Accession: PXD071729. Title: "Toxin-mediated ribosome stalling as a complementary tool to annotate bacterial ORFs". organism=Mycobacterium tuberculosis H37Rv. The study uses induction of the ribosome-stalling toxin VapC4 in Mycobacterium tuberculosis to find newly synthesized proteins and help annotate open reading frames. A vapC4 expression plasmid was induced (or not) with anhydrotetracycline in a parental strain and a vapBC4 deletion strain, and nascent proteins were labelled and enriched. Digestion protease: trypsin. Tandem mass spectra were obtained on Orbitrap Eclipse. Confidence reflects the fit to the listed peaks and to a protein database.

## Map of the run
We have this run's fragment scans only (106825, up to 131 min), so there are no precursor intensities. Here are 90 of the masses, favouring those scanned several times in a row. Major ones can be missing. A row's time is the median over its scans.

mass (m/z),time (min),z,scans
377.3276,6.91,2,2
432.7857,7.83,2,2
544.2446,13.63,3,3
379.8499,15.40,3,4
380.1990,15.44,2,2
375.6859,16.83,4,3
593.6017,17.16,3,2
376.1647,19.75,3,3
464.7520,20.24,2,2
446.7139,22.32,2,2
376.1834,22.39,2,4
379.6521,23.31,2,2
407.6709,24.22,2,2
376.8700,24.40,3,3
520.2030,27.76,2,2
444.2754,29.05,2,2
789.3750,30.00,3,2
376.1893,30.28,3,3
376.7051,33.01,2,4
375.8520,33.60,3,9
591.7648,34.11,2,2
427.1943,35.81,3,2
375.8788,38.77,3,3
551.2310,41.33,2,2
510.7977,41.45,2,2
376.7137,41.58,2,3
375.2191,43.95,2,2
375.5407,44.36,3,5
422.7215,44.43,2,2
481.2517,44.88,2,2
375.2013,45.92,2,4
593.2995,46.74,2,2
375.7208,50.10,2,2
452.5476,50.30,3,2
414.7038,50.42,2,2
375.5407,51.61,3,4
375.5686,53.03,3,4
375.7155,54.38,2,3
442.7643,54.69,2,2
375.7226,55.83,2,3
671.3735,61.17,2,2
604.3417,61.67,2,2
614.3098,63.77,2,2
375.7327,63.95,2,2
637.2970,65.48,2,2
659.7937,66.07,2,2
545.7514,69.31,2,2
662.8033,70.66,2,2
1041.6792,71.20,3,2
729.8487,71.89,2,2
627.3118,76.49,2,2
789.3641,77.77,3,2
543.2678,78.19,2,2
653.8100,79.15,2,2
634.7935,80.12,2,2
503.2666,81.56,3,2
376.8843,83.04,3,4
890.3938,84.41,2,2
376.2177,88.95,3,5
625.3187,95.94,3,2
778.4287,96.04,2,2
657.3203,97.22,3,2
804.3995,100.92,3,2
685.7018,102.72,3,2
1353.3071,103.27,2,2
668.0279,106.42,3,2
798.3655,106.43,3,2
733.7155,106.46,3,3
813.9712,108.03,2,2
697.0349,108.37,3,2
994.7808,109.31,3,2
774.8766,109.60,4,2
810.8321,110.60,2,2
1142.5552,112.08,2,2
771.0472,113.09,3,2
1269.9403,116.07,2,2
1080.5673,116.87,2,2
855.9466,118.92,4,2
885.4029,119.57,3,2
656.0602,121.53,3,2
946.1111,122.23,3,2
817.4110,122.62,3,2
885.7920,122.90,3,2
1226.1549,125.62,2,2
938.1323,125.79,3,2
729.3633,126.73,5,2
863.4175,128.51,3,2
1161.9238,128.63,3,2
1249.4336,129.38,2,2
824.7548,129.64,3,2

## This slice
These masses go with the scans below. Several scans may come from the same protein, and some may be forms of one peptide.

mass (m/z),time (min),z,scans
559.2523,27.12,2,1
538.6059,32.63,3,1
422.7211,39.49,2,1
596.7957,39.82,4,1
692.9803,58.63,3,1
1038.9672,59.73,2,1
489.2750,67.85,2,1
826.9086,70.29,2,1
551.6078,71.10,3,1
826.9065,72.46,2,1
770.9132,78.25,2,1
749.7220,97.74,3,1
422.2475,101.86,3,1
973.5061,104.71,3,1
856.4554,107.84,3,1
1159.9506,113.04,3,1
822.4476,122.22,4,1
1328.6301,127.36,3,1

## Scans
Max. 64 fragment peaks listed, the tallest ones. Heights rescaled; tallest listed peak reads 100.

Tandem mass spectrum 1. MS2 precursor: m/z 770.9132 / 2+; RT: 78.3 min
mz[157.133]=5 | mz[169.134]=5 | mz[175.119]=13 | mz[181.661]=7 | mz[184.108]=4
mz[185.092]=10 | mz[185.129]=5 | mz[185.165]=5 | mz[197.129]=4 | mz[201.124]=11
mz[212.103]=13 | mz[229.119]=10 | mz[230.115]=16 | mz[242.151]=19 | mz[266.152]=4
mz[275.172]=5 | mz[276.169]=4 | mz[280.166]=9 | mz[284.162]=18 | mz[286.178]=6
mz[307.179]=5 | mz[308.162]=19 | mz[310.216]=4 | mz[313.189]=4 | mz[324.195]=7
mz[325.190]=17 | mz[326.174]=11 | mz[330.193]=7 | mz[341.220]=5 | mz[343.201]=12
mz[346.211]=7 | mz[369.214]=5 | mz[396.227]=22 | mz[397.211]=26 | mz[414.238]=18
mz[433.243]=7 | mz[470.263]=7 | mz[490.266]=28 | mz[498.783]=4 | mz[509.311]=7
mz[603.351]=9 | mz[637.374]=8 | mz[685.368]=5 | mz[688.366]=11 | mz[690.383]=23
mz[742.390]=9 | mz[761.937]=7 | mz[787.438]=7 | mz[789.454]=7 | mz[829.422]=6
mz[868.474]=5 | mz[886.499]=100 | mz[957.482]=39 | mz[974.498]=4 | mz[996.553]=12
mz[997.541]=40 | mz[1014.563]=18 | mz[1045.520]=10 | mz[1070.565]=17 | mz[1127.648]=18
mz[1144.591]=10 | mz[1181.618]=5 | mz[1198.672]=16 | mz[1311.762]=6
Putative peptide: EVLQIAGSGPNALDR isolated at M+1 - 90%
From: Long-chain-fatty-acid--CoA ligase FadD15 (fadD15, O53521)
Interpreted peaks:
175.119  y1
201.124  a2
229.119  b2
324.195  b3-18
470.263  b4
685.368  y6
742.390  y7
829.422  y8
957.482  y10
1070.565  y11
Another precursor seems to contribute: QTLAIQPVSIGSAGAK, 2+, precursor 770.94. Ions: b2 230.115, y3 275.172, b3 343.201, y4 346.211, b4 414.238, y5 433.243, y6 490.266, y7 603.351, y8 690.383, y9 789.454, y10 886.499, y11 1014.563, y12 1127.648

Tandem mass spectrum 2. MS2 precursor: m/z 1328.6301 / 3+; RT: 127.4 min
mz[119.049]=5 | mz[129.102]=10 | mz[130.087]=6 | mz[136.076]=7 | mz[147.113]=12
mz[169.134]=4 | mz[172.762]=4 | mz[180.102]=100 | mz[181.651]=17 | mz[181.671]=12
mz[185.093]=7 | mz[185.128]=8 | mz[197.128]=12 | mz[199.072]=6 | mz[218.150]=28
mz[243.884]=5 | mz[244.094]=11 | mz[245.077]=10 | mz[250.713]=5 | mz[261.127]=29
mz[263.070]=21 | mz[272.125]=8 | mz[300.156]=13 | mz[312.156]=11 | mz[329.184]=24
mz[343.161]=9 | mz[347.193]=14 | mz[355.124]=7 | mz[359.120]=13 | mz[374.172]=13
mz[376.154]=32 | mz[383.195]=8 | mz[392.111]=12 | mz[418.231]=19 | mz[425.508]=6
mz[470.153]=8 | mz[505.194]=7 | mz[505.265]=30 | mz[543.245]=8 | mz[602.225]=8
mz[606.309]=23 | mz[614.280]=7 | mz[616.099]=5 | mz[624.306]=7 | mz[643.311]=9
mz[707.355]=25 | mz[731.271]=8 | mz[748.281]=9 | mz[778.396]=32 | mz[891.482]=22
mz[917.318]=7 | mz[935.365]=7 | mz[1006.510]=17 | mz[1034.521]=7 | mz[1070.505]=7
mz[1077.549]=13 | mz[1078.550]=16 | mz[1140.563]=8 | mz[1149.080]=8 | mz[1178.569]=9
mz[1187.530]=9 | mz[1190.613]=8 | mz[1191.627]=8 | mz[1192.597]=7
Putative peptide: LM[Oxidation]DENEDAIAAALAEDLDRNPFEAYLADIATTSAEAK - 90%
From: Aldehyde dehydrogenase (Rv0147, P96824)
Interpreted peaks:
129.102  y1-18
130.087  y1-17
136.076  imm Y
147.113  y1
185.128  internal AI
197.128  b2-64
218.150  y2
244.094  internal EN
245.077  internal DE
261.127  b2
263.070  internal M[Oxidation]D
272.125  internal AEA
300.156  internal DAI
312.156  b3-64
329.184  y3-18
347.193  y3
359.120  internal DEN
374.172  internal PFE
376.154  b3
392.111  internal M[Oxidation]DE
418.231  y4
505.194  b4
505.265  y5
606.309  y6
707.355  y7
748.281  b6
778.396  y8
891.482  y9
917.318  b8-17
1006.510  y10
1034.521  y19^2+
1077.549  y11
1078.550  y11 isotope
1190.613  y12

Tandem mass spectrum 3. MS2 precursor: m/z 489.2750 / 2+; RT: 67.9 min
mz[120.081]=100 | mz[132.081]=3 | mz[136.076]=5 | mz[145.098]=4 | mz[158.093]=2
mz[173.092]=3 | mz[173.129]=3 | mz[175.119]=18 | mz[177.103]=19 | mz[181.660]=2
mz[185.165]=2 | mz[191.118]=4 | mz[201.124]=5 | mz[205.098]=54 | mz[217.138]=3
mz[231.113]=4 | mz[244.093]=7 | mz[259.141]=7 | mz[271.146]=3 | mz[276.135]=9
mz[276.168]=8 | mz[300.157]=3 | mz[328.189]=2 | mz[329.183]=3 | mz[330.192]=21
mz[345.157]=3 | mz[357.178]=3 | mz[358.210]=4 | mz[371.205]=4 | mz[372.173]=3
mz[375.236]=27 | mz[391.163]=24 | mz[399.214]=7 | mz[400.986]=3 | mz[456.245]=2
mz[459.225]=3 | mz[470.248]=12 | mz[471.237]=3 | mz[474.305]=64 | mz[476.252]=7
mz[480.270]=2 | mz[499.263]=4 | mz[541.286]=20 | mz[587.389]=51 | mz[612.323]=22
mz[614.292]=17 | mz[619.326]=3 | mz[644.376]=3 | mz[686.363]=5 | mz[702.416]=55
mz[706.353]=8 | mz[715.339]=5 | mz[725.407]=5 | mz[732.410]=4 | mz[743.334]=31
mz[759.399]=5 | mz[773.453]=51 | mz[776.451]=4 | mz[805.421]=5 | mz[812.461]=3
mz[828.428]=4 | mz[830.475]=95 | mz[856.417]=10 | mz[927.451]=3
Putative peptide: FGADIVVTR - 99%
From: UPF0336 protein Rv0637 (Rv0637, P9WFJ9)
Interpreted peaks:
120.081  imm F
158.093  y1-17
173.129  internal VT-28
175.119  y1
177.103  a2
201.124  internal VT
205.098  b2
244.093  internal GAD
259.141  y2-17
276.135  b3
276.168  y2
300.157  internal ADI
328.189  internal DIV
357.178  internal GADI
358.210  y3-17
375.236  y3
391.163  b4
474.305  y4
480.270  precursor-18^2+
587.389  y5
702.416  y6
773.453  y7
812.461  y8-18
830.475  y8
Another precursor seems to contribute: RVDQDELAAASHR, 3+, precursor 489.92. Ions: b3 371.205, y4 470.248, b4 499.263, y5 541.286, y6 612.323, b5 614.292, y7 725.407, b6 743.334, b7 856.417, b8 927.451

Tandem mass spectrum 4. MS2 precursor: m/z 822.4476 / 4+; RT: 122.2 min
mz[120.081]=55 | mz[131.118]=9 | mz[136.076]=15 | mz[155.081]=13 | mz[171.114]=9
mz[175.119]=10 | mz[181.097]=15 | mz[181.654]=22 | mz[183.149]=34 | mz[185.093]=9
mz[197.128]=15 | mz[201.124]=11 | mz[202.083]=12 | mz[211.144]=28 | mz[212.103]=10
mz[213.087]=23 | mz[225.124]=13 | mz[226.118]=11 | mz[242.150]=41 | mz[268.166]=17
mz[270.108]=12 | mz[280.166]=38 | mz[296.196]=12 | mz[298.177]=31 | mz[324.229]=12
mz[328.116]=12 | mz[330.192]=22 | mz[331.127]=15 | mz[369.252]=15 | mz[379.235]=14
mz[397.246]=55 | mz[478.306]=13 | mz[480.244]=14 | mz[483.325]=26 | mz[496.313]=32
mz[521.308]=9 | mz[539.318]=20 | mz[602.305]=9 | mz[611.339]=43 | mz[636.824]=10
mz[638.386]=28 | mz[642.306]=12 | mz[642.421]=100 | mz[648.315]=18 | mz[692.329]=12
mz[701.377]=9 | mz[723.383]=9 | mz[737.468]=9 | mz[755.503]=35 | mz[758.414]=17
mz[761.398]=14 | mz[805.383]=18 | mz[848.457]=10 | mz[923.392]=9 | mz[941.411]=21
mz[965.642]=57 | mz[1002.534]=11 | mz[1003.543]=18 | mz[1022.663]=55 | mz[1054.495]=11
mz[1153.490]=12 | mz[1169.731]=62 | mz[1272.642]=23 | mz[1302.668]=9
Putative peptide: IQPTVVVDPDPDGPLMSNEIFGPILPVVTVK - 90%
From: Aldehyde dehydrogenase (Rv0147, P96824)
Interpreted peaks:
120.081  imm F
225.124  b2-17
242.150  b2
268.166  internal GPL
270.108  internal PDG
280.166  internal PTV-18
296.196  internal PVV
298.177  internal PTV
324.229  internal PIL
328.116  internal DPD
331.127  internal SNE
369.252  y7-18^2+
397.246  internal PTVV
480.244  internal PDGPL
483.325  y9^2+
496.313  internal PTVVV
521.308  b5-18
539.318  b5
611.339  internal PTVVVD
638.386  b6
642.421  y6
755.503  y7
965.642  y9
1022.663  y10
1169.731  y11

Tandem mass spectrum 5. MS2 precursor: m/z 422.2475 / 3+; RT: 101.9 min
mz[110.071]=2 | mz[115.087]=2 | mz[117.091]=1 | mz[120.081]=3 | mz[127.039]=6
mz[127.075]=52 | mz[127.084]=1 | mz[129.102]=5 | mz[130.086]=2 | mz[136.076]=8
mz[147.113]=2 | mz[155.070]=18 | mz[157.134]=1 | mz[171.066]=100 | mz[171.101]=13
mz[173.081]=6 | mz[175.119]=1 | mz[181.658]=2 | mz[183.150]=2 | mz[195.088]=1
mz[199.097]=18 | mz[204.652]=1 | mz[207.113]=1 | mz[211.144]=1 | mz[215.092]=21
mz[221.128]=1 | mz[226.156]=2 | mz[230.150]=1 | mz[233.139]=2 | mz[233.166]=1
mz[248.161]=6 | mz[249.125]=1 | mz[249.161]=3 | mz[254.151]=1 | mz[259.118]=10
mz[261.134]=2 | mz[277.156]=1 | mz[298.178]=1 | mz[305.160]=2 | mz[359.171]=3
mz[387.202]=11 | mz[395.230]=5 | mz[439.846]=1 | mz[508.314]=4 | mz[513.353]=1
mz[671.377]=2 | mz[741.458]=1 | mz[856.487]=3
Putative peptide: PKPLSAYLFTK - 90%
From: Aldehyde dehydrogenase (Rv0147, P96824)
Interpreted peaks:
120.081  imm F
129.102  y1-18
130.086  y1-17
136.076  imm Y
147.113  y1
226.156  b2
230.150  y2-18
248.161  y2
395.230  y3
508.314  y4
671.377  y5

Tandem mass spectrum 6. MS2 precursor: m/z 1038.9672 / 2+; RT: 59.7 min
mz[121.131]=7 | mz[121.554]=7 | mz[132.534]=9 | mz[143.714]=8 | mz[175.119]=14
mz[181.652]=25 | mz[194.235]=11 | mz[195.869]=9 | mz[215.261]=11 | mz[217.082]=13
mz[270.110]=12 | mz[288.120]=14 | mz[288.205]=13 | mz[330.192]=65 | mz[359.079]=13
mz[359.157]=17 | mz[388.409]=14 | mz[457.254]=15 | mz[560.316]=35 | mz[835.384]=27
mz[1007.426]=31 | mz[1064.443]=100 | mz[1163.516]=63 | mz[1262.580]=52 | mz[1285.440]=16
Putative peptide: TDAAADGGGVVVGGDC[Carbamidomethyl]DASNLR - 99%
From: Aldehyde dehydrogenase (Rv0147, P96824)
Interpreted peaks:
175.119  y1
217.082  b2
270.110  b3-18
288.120  b3
288.205  y2
359.157  b4
560.316  y5
835.384  y7
1007.426  y9
1064.443  y10
1163.516  y11
1262.580  y12

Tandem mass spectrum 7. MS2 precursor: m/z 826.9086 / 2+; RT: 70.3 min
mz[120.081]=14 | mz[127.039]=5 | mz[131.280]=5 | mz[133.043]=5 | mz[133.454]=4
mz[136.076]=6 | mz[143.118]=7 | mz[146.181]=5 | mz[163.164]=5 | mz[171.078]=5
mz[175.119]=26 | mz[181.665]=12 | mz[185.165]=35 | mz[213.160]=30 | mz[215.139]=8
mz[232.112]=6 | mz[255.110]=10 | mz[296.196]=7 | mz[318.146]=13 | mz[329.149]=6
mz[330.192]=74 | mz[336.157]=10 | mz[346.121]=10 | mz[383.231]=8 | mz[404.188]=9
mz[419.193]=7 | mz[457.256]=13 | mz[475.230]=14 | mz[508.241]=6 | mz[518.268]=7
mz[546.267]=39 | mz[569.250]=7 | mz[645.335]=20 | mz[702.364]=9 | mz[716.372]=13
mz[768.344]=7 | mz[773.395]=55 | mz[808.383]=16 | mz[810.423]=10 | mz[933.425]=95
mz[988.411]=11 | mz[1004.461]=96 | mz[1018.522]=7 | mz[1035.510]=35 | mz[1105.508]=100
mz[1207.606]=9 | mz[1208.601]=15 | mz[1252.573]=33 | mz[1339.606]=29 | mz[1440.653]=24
Putative peptide: VLTSFTAC[Carbamidomethyl]GAVAANDR - 99%
From: Protein Rv1269c (Rv1269c, P9WM45)
Interpreted peaks:
120.081  imm F
133.043  imm C(cam)
175.119  y1
185.165  a2
213.160  b2
215.139  internal LT
296.196  b3-18
318.146  internal TSF-18
336.157  internal TSF
383.231  b4-18
404.188  y3
475.230  y4
546.267  y5
645.335  y6
716.372  y7
773.395  y8
933.425  y9
1004.461  y10
1105.508  y11
1252.573  y12
1339.606  y13
1440.653  y14

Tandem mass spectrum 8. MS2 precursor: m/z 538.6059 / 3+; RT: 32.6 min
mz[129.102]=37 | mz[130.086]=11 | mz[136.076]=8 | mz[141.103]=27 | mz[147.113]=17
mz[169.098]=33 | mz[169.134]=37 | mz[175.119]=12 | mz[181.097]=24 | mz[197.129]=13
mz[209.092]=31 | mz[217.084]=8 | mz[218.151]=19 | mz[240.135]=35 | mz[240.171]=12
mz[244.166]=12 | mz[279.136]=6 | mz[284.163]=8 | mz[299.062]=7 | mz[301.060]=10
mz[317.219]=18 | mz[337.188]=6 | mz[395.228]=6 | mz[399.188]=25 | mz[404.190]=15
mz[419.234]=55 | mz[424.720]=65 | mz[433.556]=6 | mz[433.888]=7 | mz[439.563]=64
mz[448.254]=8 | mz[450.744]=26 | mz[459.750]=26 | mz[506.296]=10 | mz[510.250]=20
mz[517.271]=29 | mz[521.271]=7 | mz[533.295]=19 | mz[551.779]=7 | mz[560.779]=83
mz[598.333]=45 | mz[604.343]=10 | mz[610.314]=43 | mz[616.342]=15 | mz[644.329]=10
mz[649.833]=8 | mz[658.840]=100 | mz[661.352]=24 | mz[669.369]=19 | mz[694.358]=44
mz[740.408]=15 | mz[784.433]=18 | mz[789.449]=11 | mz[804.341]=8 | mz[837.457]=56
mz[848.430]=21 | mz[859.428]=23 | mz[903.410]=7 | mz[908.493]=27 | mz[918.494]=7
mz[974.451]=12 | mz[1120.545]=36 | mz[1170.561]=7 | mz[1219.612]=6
Putative peptide: EPAPVSDEKQTDVAK - 99%
From: Aldehyde dehydrogenase (Rv0147, P96824)
Interpreted peaks:
129.102  y1-18
130.086  y1-17
141.103  internal PA-28
147.113  y1
169.098  internal PA
169.134  internal PV-28
197.129  internal PV
209.092  b2-18
217.084  internal TD
218.151  y2
284.163  internal PVS
317.219  y3
395.228  y7^2+
399.188  internal PVSD
439.563  y12^3+
450.744  y8-18^2+
459.750  y8^2+
533.295  y5
551.779  y10-18^2+
560.779  y10^2+
610.314  y11^2+
644.329  y6-17
649.833  y12-18^2+
658.840  y12^2+
661.352  y6
694.358  y13^2+
789.449  y7
918.494  y8
1120.545  y10
1219.612  y11

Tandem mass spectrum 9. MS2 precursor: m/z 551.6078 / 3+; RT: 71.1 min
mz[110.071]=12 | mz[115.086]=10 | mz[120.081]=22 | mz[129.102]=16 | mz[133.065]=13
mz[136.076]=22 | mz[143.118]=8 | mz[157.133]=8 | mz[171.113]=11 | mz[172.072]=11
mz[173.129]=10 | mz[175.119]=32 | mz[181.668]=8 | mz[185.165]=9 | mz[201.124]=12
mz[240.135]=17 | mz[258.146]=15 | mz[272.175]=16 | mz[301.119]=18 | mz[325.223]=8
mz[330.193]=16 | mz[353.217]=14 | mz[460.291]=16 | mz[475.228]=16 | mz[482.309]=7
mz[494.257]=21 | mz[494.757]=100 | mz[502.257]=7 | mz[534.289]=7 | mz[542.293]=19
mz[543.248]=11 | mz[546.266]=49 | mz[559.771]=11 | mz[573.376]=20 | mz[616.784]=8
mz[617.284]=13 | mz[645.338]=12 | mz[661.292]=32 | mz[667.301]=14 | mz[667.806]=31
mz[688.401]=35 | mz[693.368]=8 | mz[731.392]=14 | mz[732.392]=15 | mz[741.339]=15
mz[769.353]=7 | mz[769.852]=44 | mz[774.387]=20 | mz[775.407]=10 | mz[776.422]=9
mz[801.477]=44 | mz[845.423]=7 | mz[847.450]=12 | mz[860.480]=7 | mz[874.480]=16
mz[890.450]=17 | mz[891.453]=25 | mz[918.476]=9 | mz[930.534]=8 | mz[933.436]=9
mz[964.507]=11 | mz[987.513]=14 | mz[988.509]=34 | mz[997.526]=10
Same neutral mass as scan 7, in a different charge state. Recurring here: that scan's y1, y4, y5, y6 and y9.
Putative peptide: VLTSFTAC[Carbamidomethyl]GAVAANDR - 90%
From: Protein Rv1269c (Rv1269c, P9WM45)
Interpreted peaks:
120.081  imm F
175.119  y1
185.165  a2
475.228  y4
546.266  y5
645.338  y6
661.292  y13-18^2+
933.436  y9

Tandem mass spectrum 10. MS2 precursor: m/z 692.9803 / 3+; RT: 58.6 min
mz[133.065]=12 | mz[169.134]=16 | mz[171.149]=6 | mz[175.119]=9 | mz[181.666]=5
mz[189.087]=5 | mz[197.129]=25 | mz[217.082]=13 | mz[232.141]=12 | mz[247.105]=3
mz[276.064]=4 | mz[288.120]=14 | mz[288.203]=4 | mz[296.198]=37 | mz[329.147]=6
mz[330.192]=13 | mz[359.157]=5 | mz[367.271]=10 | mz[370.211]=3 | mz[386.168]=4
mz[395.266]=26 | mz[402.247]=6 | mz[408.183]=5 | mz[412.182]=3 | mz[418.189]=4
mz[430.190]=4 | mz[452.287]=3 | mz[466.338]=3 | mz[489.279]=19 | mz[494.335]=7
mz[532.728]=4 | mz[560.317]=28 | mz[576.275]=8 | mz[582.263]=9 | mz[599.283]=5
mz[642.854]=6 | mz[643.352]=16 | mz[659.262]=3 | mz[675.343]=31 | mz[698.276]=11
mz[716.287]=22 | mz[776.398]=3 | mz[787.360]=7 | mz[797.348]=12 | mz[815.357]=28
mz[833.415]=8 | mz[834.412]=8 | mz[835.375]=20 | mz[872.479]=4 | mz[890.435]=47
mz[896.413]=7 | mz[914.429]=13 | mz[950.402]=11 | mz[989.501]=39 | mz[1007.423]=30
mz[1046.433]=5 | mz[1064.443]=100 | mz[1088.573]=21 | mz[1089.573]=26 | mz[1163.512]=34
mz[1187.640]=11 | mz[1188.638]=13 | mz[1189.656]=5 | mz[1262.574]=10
Same neutral mass as scan 6, at another charge. The peaks in common include that scan's y1, y2, y5, y7, y9, y10, y11 and y12.
Putative peptide: TDAAADGGGVVVGGDC[Carbamidomethyl]DASNLR - 99%
From: Aldehyde dehydrogenase (Rv0147, P96824)
Interpreted peaks:
175.119  y1
189.087  a2
217.082  b2
276.064  internal DC[Carbamidomethyl]
288.120  b3
288.203  y2
329.147  internal DAAA
359.157  b4
402.247  y3
412.182  b5-18
418.189  y7^2+
430.190  b5
489.279  y4
532.728  y10^2+
560.317  y5
582.263  y11^2+
659.262  b8
675.343  y6
698.276  b9-18
716.287  b9
787.360  a10
797.348  b10-18
815.357  b10
835.375  y7
896.413  b11-18
914.429  b11
950.402  y8
1007.423  y9
1046.433  y10-18
1064.443  y10
1163.512  y11
1262.574  y12

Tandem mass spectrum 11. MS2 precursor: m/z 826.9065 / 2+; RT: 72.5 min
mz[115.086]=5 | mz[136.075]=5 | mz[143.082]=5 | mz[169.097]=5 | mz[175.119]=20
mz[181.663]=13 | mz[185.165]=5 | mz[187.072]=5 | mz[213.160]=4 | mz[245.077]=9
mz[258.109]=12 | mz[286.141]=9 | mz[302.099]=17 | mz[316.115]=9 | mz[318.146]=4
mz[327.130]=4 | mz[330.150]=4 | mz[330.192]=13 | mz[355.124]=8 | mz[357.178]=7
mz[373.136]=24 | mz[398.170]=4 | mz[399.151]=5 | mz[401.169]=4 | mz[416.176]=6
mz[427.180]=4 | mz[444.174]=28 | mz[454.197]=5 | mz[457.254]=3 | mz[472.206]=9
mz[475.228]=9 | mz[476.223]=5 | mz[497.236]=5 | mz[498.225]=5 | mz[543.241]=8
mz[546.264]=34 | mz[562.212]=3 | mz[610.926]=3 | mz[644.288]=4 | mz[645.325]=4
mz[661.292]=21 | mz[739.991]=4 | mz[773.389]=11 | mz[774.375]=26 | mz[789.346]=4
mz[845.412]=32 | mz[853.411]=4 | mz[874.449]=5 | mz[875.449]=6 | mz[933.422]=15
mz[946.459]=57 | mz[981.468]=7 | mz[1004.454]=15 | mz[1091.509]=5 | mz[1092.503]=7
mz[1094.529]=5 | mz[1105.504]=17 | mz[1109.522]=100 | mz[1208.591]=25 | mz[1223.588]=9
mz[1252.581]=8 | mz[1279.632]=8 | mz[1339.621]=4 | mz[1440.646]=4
Same neutral mass as scan 9, in a different charge state. Shared peaks include that scan's y1, y4, y5, y6 and y9.
Putative peptide: VLTSFTAC[Carbamidomethyl]GAVAANDR - 99%
From: Protein Rv1269c (Rv1269c, P9WM45)
Interpreted peaks:
175.119  y1
185.165  a2
213.160  b2
475.228  y4
546.264  y5
645.325  y6
661.292  y13-18^2+
773.389  y8
933.422  y9
1004.454  y10
1105.504  y11
1252.581  y12
1339.621  y13
1440.646  y14

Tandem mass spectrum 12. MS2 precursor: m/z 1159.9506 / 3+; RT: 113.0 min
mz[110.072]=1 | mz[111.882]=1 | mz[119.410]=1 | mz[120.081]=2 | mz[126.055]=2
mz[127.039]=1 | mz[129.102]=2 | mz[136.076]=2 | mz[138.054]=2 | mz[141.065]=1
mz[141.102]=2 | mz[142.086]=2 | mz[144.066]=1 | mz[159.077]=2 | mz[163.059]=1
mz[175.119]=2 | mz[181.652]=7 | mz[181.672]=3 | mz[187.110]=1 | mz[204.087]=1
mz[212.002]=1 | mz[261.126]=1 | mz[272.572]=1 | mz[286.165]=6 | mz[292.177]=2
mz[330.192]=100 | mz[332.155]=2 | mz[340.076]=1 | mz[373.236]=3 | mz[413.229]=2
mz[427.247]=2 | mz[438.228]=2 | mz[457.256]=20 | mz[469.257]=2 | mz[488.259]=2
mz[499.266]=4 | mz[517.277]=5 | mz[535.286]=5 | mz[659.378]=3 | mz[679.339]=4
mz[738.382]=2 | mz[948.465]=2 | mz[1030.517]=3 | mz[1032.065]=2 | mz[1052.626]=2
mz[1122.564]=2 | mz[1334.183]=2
Putative peptide: not identified

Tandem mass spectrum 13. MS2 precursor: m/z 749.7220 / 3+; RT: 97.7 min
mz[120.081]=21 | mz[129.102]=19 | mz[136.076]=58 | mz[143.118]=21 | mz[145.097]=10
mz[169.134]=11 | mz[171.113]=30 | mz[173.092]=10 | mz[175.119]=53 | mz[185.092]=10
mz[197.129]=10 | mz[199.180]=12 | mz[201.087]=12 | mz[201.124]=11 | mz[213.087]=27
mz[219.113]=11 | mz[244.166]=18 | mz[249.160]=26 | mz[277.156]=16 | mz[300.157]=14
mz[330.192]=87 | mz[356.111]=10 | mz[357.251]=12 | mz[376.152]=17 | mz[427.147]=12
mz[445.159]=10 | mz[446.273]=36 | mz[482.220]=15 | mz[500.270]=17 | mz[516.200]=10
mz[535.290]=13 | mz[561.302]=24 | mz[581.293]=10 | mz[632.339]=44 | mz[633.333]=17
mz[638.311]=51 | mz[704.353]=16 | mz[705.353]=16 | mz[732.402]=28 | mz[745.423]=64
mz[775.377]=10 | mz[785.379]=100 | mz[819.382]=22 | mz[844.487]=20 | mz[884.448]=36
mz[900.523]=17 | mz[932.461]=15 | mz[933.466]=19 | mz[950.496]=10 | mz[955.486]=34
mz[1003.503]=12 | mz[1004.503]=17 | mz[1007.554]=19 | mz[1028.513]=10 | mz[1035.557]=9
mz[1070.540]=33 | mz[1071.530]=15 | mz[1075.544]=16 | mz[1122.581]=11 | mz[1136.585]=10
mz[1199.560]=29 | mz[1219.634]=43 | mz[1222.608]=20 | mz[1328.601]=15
Putative peptide: LLNAGQTC[Carbamidomethyl]VAPDYVLADATVR - 99%
From: Aldehyde dehydrogenase (Rv0147, P96824)
Interpreted peaks:
136.076  imm Y
175.119  y1
199.180  a2
376.152  internal PDY
446.273  y4
561.302  y5
632.339  y6
745.423  y7
844.487  y8
1007.554  y9
1028.513  b10
1122.581  y10
1219.634  y11
Another precursor seems to contribute: VAEEDAVFGVFC[Carbamidomethyl]R, 2+, precursor 749.85. Ions: b2 171.113, b3 300.157, y3 482.220, y5 638.311, y6 785.379, y7 884.448, y8 955.486, y10 1199.560, y11 1328.601

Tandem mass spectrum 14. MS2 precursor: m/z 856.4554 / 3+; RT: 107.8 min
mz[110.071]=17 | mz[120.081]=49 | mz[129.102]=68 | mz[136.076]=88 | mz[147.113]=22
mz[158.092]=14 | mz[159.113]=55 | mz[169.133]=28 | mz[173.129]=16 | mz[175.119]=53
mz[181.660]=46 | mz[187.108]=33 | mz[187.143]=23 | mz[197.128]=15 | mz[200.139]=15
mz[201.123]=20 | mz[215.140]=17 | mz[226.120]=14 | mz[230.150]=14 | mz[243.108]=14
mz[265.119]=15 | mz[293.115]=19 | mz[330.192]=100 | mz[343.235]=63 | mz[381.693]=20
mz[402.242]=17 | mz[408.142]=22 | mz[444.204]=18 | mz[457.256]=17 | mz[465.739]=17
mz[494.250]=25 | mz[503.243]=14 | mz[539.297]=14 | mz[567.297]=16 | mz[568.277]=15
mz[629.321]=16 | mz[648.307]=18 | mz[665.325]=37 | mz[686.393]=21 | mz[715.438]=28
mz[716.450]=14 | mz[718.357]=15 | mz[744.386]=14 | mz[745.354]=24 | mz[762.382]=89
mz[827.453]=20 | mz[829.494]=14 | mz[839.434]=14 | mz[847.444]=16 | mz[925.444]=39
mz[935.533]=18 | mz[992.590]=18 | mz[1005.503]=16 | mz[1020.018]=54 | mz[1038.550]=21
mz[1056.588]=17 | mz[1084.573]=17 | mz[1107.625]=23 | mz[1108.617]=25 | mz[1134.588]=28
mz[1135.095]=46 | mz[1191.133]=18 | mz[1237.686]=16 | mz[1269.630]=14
Putative peptide: SVLTKPTRPDLSSFIYPPYTER - 90%
From: Aldehyde dehydrogenase (Rv0147, P96824)
Interpreted peaks:
120.081  imm F
136.076  imm Y
158.092  y1-17
159.113  a2
175.119  y1
187.108  b2
343.235  internal LTK
381.693  y6^2+
568.277  y4
648.307  y5-17
665.325  y5
745.354  y6-17
762.382  y6
925.444  y7
1020.018  y17^2+
1134.588  y19^2+
1135.095  y19^2+ isotope
1191.133  y20^2+

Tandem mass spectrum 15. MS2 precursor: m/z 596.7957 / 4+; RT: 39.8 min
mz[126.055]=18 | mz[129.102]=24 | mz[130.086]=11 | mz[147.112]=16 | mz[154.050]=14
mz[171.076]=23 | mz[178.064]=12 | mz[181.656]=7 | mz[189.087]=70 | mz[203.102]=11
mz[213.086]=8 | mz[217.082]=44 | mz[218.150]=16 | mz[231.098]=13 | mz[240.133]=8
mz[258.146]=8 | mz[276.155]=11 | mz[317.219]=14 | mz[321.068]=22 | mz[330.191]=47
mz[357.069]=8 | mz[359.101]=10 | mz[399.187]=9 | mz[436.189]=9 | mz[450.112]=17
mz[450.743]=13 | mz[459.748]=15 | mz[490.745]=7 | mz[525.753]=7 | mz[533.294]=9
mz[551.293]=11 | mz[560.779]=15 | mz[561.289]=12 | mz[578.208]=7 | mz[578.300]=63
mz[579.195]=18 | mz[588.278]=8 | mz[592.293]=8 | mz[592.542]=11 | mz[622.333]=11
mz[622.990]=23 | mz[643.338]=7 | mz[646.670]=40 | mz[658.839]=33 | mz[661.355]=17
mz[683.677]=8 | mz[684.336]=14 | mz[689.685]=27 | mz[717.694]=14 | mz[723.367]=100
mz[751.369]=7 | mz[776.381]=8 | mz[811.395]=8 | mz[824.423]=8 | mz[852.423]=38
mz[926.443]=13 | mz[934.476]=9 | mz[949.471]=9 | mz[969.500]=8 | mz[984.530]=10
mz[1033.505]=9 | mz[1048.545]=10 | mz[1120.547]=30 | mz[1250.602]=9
Compared with scan 8, the neutral mass is about 770.36 Da heavier. The peaks in common include scan 8's y2, y3, y5, y6, y8^2+, y10, y10^2+ and y12^2+.
Putative peptide: SETEAPREPAPVSDEKQTDVAK - 99%
From: Aldehyde dehydrogenase (Rv0147, P96824)
Interpreted peaks:
129.102  y1-18
130.086  y1-17
147.112  y1
189.087  a2
203.102  internal ET-28
213.086  internal ET-18
217.082  b2
218.150  y2
231.098  internal ET
258.146  y5-18^2+
317.219  y3
399.187  internal TEAP
450.743  y8-18^2+
459.748  y8^2+
525.753  b10-18^2+
533.294  y5
551.293  internal PREPA
560.779  y10^2+
592.293  precursor-18^4+
592.542  precursor-17^4+
622.990  y17^3+
643.338  y6-18
646.670  y18^3+
658.839  y12^2+
661.355  y6
689.685  y19^3+
723.367  y20^3+
926.443  b17^2+
969.500  y18^2+
1033.505  y9
1120.547  y10

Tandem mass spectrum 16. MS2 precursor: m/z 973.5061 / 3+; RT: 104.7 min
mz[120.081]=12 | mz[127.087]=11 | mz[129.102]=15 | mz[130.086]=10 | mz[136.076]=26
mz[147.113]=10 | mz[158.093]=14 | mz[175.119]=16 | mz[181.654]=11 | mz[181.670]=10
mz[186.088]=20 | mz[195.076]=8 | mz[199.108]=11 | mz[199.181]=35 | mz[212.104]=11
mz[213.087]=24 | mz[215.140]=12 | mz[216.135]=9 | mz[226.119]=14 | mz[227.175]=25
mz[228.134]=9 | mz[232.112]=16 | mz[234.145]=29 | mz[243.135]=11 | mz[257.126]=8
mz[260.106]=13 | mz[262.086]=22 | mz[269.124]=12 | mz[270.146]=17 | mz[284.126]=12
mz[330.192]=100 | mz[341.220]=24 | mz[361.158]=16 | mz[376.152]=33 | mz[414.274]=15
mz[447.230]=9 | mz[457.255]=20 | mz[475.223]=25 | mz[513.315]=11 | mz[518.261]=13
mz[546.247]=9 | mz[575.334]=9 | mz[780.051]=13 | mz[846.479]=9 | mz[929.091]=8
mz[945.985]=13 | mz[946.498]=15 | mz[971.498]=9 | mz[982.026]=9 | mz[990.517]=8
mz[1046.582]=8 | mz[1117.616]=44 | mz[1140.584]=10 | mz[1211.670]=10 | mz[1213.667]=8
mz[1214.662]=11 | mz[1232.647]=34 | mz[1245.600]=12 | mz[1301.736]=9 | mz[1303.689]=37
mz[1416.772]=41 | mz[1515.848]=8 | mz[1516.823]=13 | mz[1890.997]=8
Relative to scan 13, the neutral mass is about 671.35 Da heavier. Moved by the same mass: that scan's y1 to 846.479 (y7 here), y4 to 1117.616 (y10 here), y5 to 1232.647 (y11 here), y6 to 1303.689 (y12 here), y7 to 1416.772 (y13 here).
Putative peptide: LLNAGQTC[Carbamidomethyl]VAPDYVLADATVRDELVSK - 99%
From: Aldehyde dehydrogenase (Rv0147, P96824)
Interpreted peaks:
129.102  y1-18
130.086  y1-17
136.076  imm Y
147.113  y1
199.181  a2
215.140  y4-17^2+
216.135  y2-18
227.175  b2
234.145  y2
257.126  internal AGQ
284.126  internal APD
341.220  b3
361.158  internal TC[Carbamidomethyl]V
376.152  internal PDY
475.223  internal PDYV
575.334  y5
846.479  y7
945.985  y17^2+
1046.582  y9
1117.616  y10
1232.647  y11
1245.600  y23-17^2+
1303.689  y12
1416.772  y13
1515.848  y14
1890.997  y17

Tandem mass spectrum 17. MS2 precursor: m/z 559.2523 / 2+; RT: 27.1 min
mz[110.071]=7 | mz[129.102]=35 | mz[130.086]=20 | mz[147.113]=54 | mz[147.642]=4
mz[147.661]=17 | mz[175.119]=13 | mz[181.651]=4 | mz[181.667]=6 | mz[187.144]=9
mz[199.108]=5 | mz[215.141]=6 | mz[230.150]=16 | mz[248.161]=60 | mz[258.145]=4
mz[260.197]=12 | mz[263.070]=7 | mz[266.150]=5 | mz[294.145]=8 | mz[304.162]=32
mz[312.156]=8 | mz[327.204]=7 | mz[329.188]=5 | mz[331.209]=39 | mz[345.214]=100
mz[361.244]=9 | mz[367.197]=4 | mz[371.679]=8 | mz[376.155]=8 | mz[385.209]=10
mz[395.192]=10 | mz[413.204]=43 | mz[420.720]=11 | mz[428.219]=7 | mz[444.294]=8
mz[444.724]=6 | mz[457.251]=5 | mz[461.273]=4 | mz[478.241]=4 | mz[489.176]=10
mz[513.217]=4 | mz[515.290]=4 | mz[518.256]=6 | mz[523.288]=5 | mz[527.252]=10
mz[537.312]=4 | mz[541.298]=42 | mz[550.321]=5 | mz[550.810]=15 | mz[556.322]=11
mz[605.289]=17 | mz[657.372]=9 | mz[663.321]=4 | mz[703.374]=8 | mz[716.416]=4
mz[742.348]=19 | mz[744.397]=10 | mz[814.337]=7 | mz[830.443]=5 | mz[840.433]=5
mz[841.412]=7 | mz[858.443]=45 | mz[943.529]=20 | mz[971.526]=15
Putative peptide: M[Oxidation]DIHSVDER - 99%
From: UPF0336 protein Rv0637 (Rv0637, P9WFJ9)
Interpreted peaks:
110.071  imm H
175.119  y1
263.070  b2
294.145  y5-18^2+
304.162  y2
312.156  b3-64
371.679  y6^2+
376.155  b3
428.219  y7^2+
513.217  b4
518.256  y4
527.252  precursor-64^2+
605.289  y5
742.348  y6
814.337  b7

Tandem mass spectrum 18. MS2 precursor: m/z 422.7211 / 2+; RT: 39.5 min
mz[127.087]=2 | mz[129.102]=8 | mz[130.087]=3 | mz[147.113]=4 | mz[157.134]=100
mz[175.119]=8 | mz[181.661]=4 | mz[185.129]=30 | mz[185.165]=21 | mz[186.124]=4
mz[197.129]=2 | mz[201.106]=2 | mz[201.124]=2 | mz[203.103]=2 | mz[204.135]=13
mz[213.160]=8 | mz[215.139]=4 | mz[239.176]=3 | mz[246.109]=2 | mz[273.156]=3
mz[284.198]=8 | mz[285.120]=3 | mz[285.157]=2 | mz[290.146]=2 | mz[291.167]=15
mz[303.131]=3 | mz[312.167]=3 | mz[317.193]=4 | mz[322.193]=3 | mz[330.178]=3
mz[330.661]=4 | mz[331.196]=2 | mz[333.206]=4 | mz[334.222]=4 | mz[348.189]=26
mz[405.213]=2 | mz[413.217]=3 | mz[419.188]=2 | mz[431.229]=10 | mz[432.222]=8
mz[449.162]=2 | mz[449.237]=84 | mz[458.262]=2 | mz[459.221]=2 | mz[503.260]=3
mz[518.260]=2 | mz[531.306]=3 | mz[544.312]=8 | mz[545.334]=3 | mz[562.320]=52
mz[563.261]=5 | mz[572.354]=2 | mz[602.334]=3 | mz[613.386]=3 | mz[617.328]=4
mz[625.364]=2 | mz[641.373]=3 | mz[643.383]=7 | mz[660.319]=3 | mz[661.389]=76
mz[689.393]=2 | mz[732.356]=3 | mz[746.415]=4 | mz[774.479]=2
Putative peptide: LAPMDAAR - 99%
From: Ribonuclease VapC27 (vapC27, P9WF83)
Interpreted peaks:
157.134  a2
175.119  y1
185.129  b2
317.193  y3
330.661  y6^2+
413.217  b4
432.222  y4
563.261  y5
660.319  y6
Another precursor seems to contribute: AIVITGSGK, 2+, precursor 423.26. Ions: y1 147.113, y2 204.135, b3 284.198, y3 291.167, y4 348.189, y5 449.237, y6 562.320, y7 661.389, y8 774.479

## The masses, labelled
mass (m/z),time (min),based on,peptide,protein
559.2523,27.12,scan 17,M[Oxidation]DIHSVDER,Rv0637
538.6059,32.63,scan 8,EPAPVSDEKQTDVAK,Aldehyde dehydrogenase (P96824)
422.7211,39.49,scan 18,LAPMDAAR,vapC27
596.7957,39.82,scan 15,SETEAPREPAPVSDEKQTDVAK,Aldehyde dehydrogenase (P96824)
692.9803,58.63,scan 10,TDAAADGGGVVVGGDC[Carbamidomethyl]DASNLR,Aldehyde dehydrogenase (P96824)
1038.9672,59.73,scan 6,TDAAADGGGVVVGGDC[Carbamidomethyl]DASNLR,Aldehyde dehydrogenase (P96824)
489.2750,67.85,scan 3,FGADIVVTR,Rv0637
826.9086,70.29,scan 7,VLTSFTAC[Carbamidomethyl]GAVAANDR,Rv1269c
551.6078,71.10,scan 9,VLTSFTAC[Carbamidomethyl]GAVAANDR,Rv1269c
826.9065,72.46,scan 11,VLTSFTAC[Carbamidomethyl]GAVAANDR,Rv1269c
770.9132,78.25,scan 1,EVLQIAGSGPNALDR isolated at M+1,fadD15
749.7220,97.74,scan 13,LLNAGQTC[Carbamidomethyl]VAPDYVLADATVR,Aldehyde dehydrogenase (P96824)
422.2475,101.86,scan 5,PKPLSAYLFTK,Aldehyde dehydrogenase (P96824)
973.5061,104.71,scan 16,LLNAGQTC[Carbamidomethyl]VAPDYVLADATVRDELVSK,Aldehyde dehydrogenase (P96824)
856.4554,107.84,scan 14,SVLTKPTRPDLSSFIYPPYTER,Aldehyde dehydrogenase (P96824)
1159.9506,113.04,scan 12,unlabelled,-
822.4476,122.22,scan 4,IQPTVVVDPDPDGPLMSNEIFGPILPVVTVK,Aldehyde dehydrogenase (P96824)
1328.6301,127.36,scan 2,LM[Oxidation]DENEDAIAAALAEDLDRNPFEAYLADIATTSAEAK,Aldehyde dehydrogenase (P96824)

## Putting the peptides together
- Scans 2, 4, 5, 6, 8, 10, 13, 14, 15 and 16: 9 peptides of Aldehyde dehydrogenase (Rv0147, P96824). These scans cover residues 29-50, 80-116, 281-307, 343-395, 408-418 and 476-497 of its 506 residues.
- Scans 3 and 17: 2 peptides of UPF0336 protein Rv0637 (Rv0637, P9WFJ9). These scans cover residues 107-124 of its 166 residues.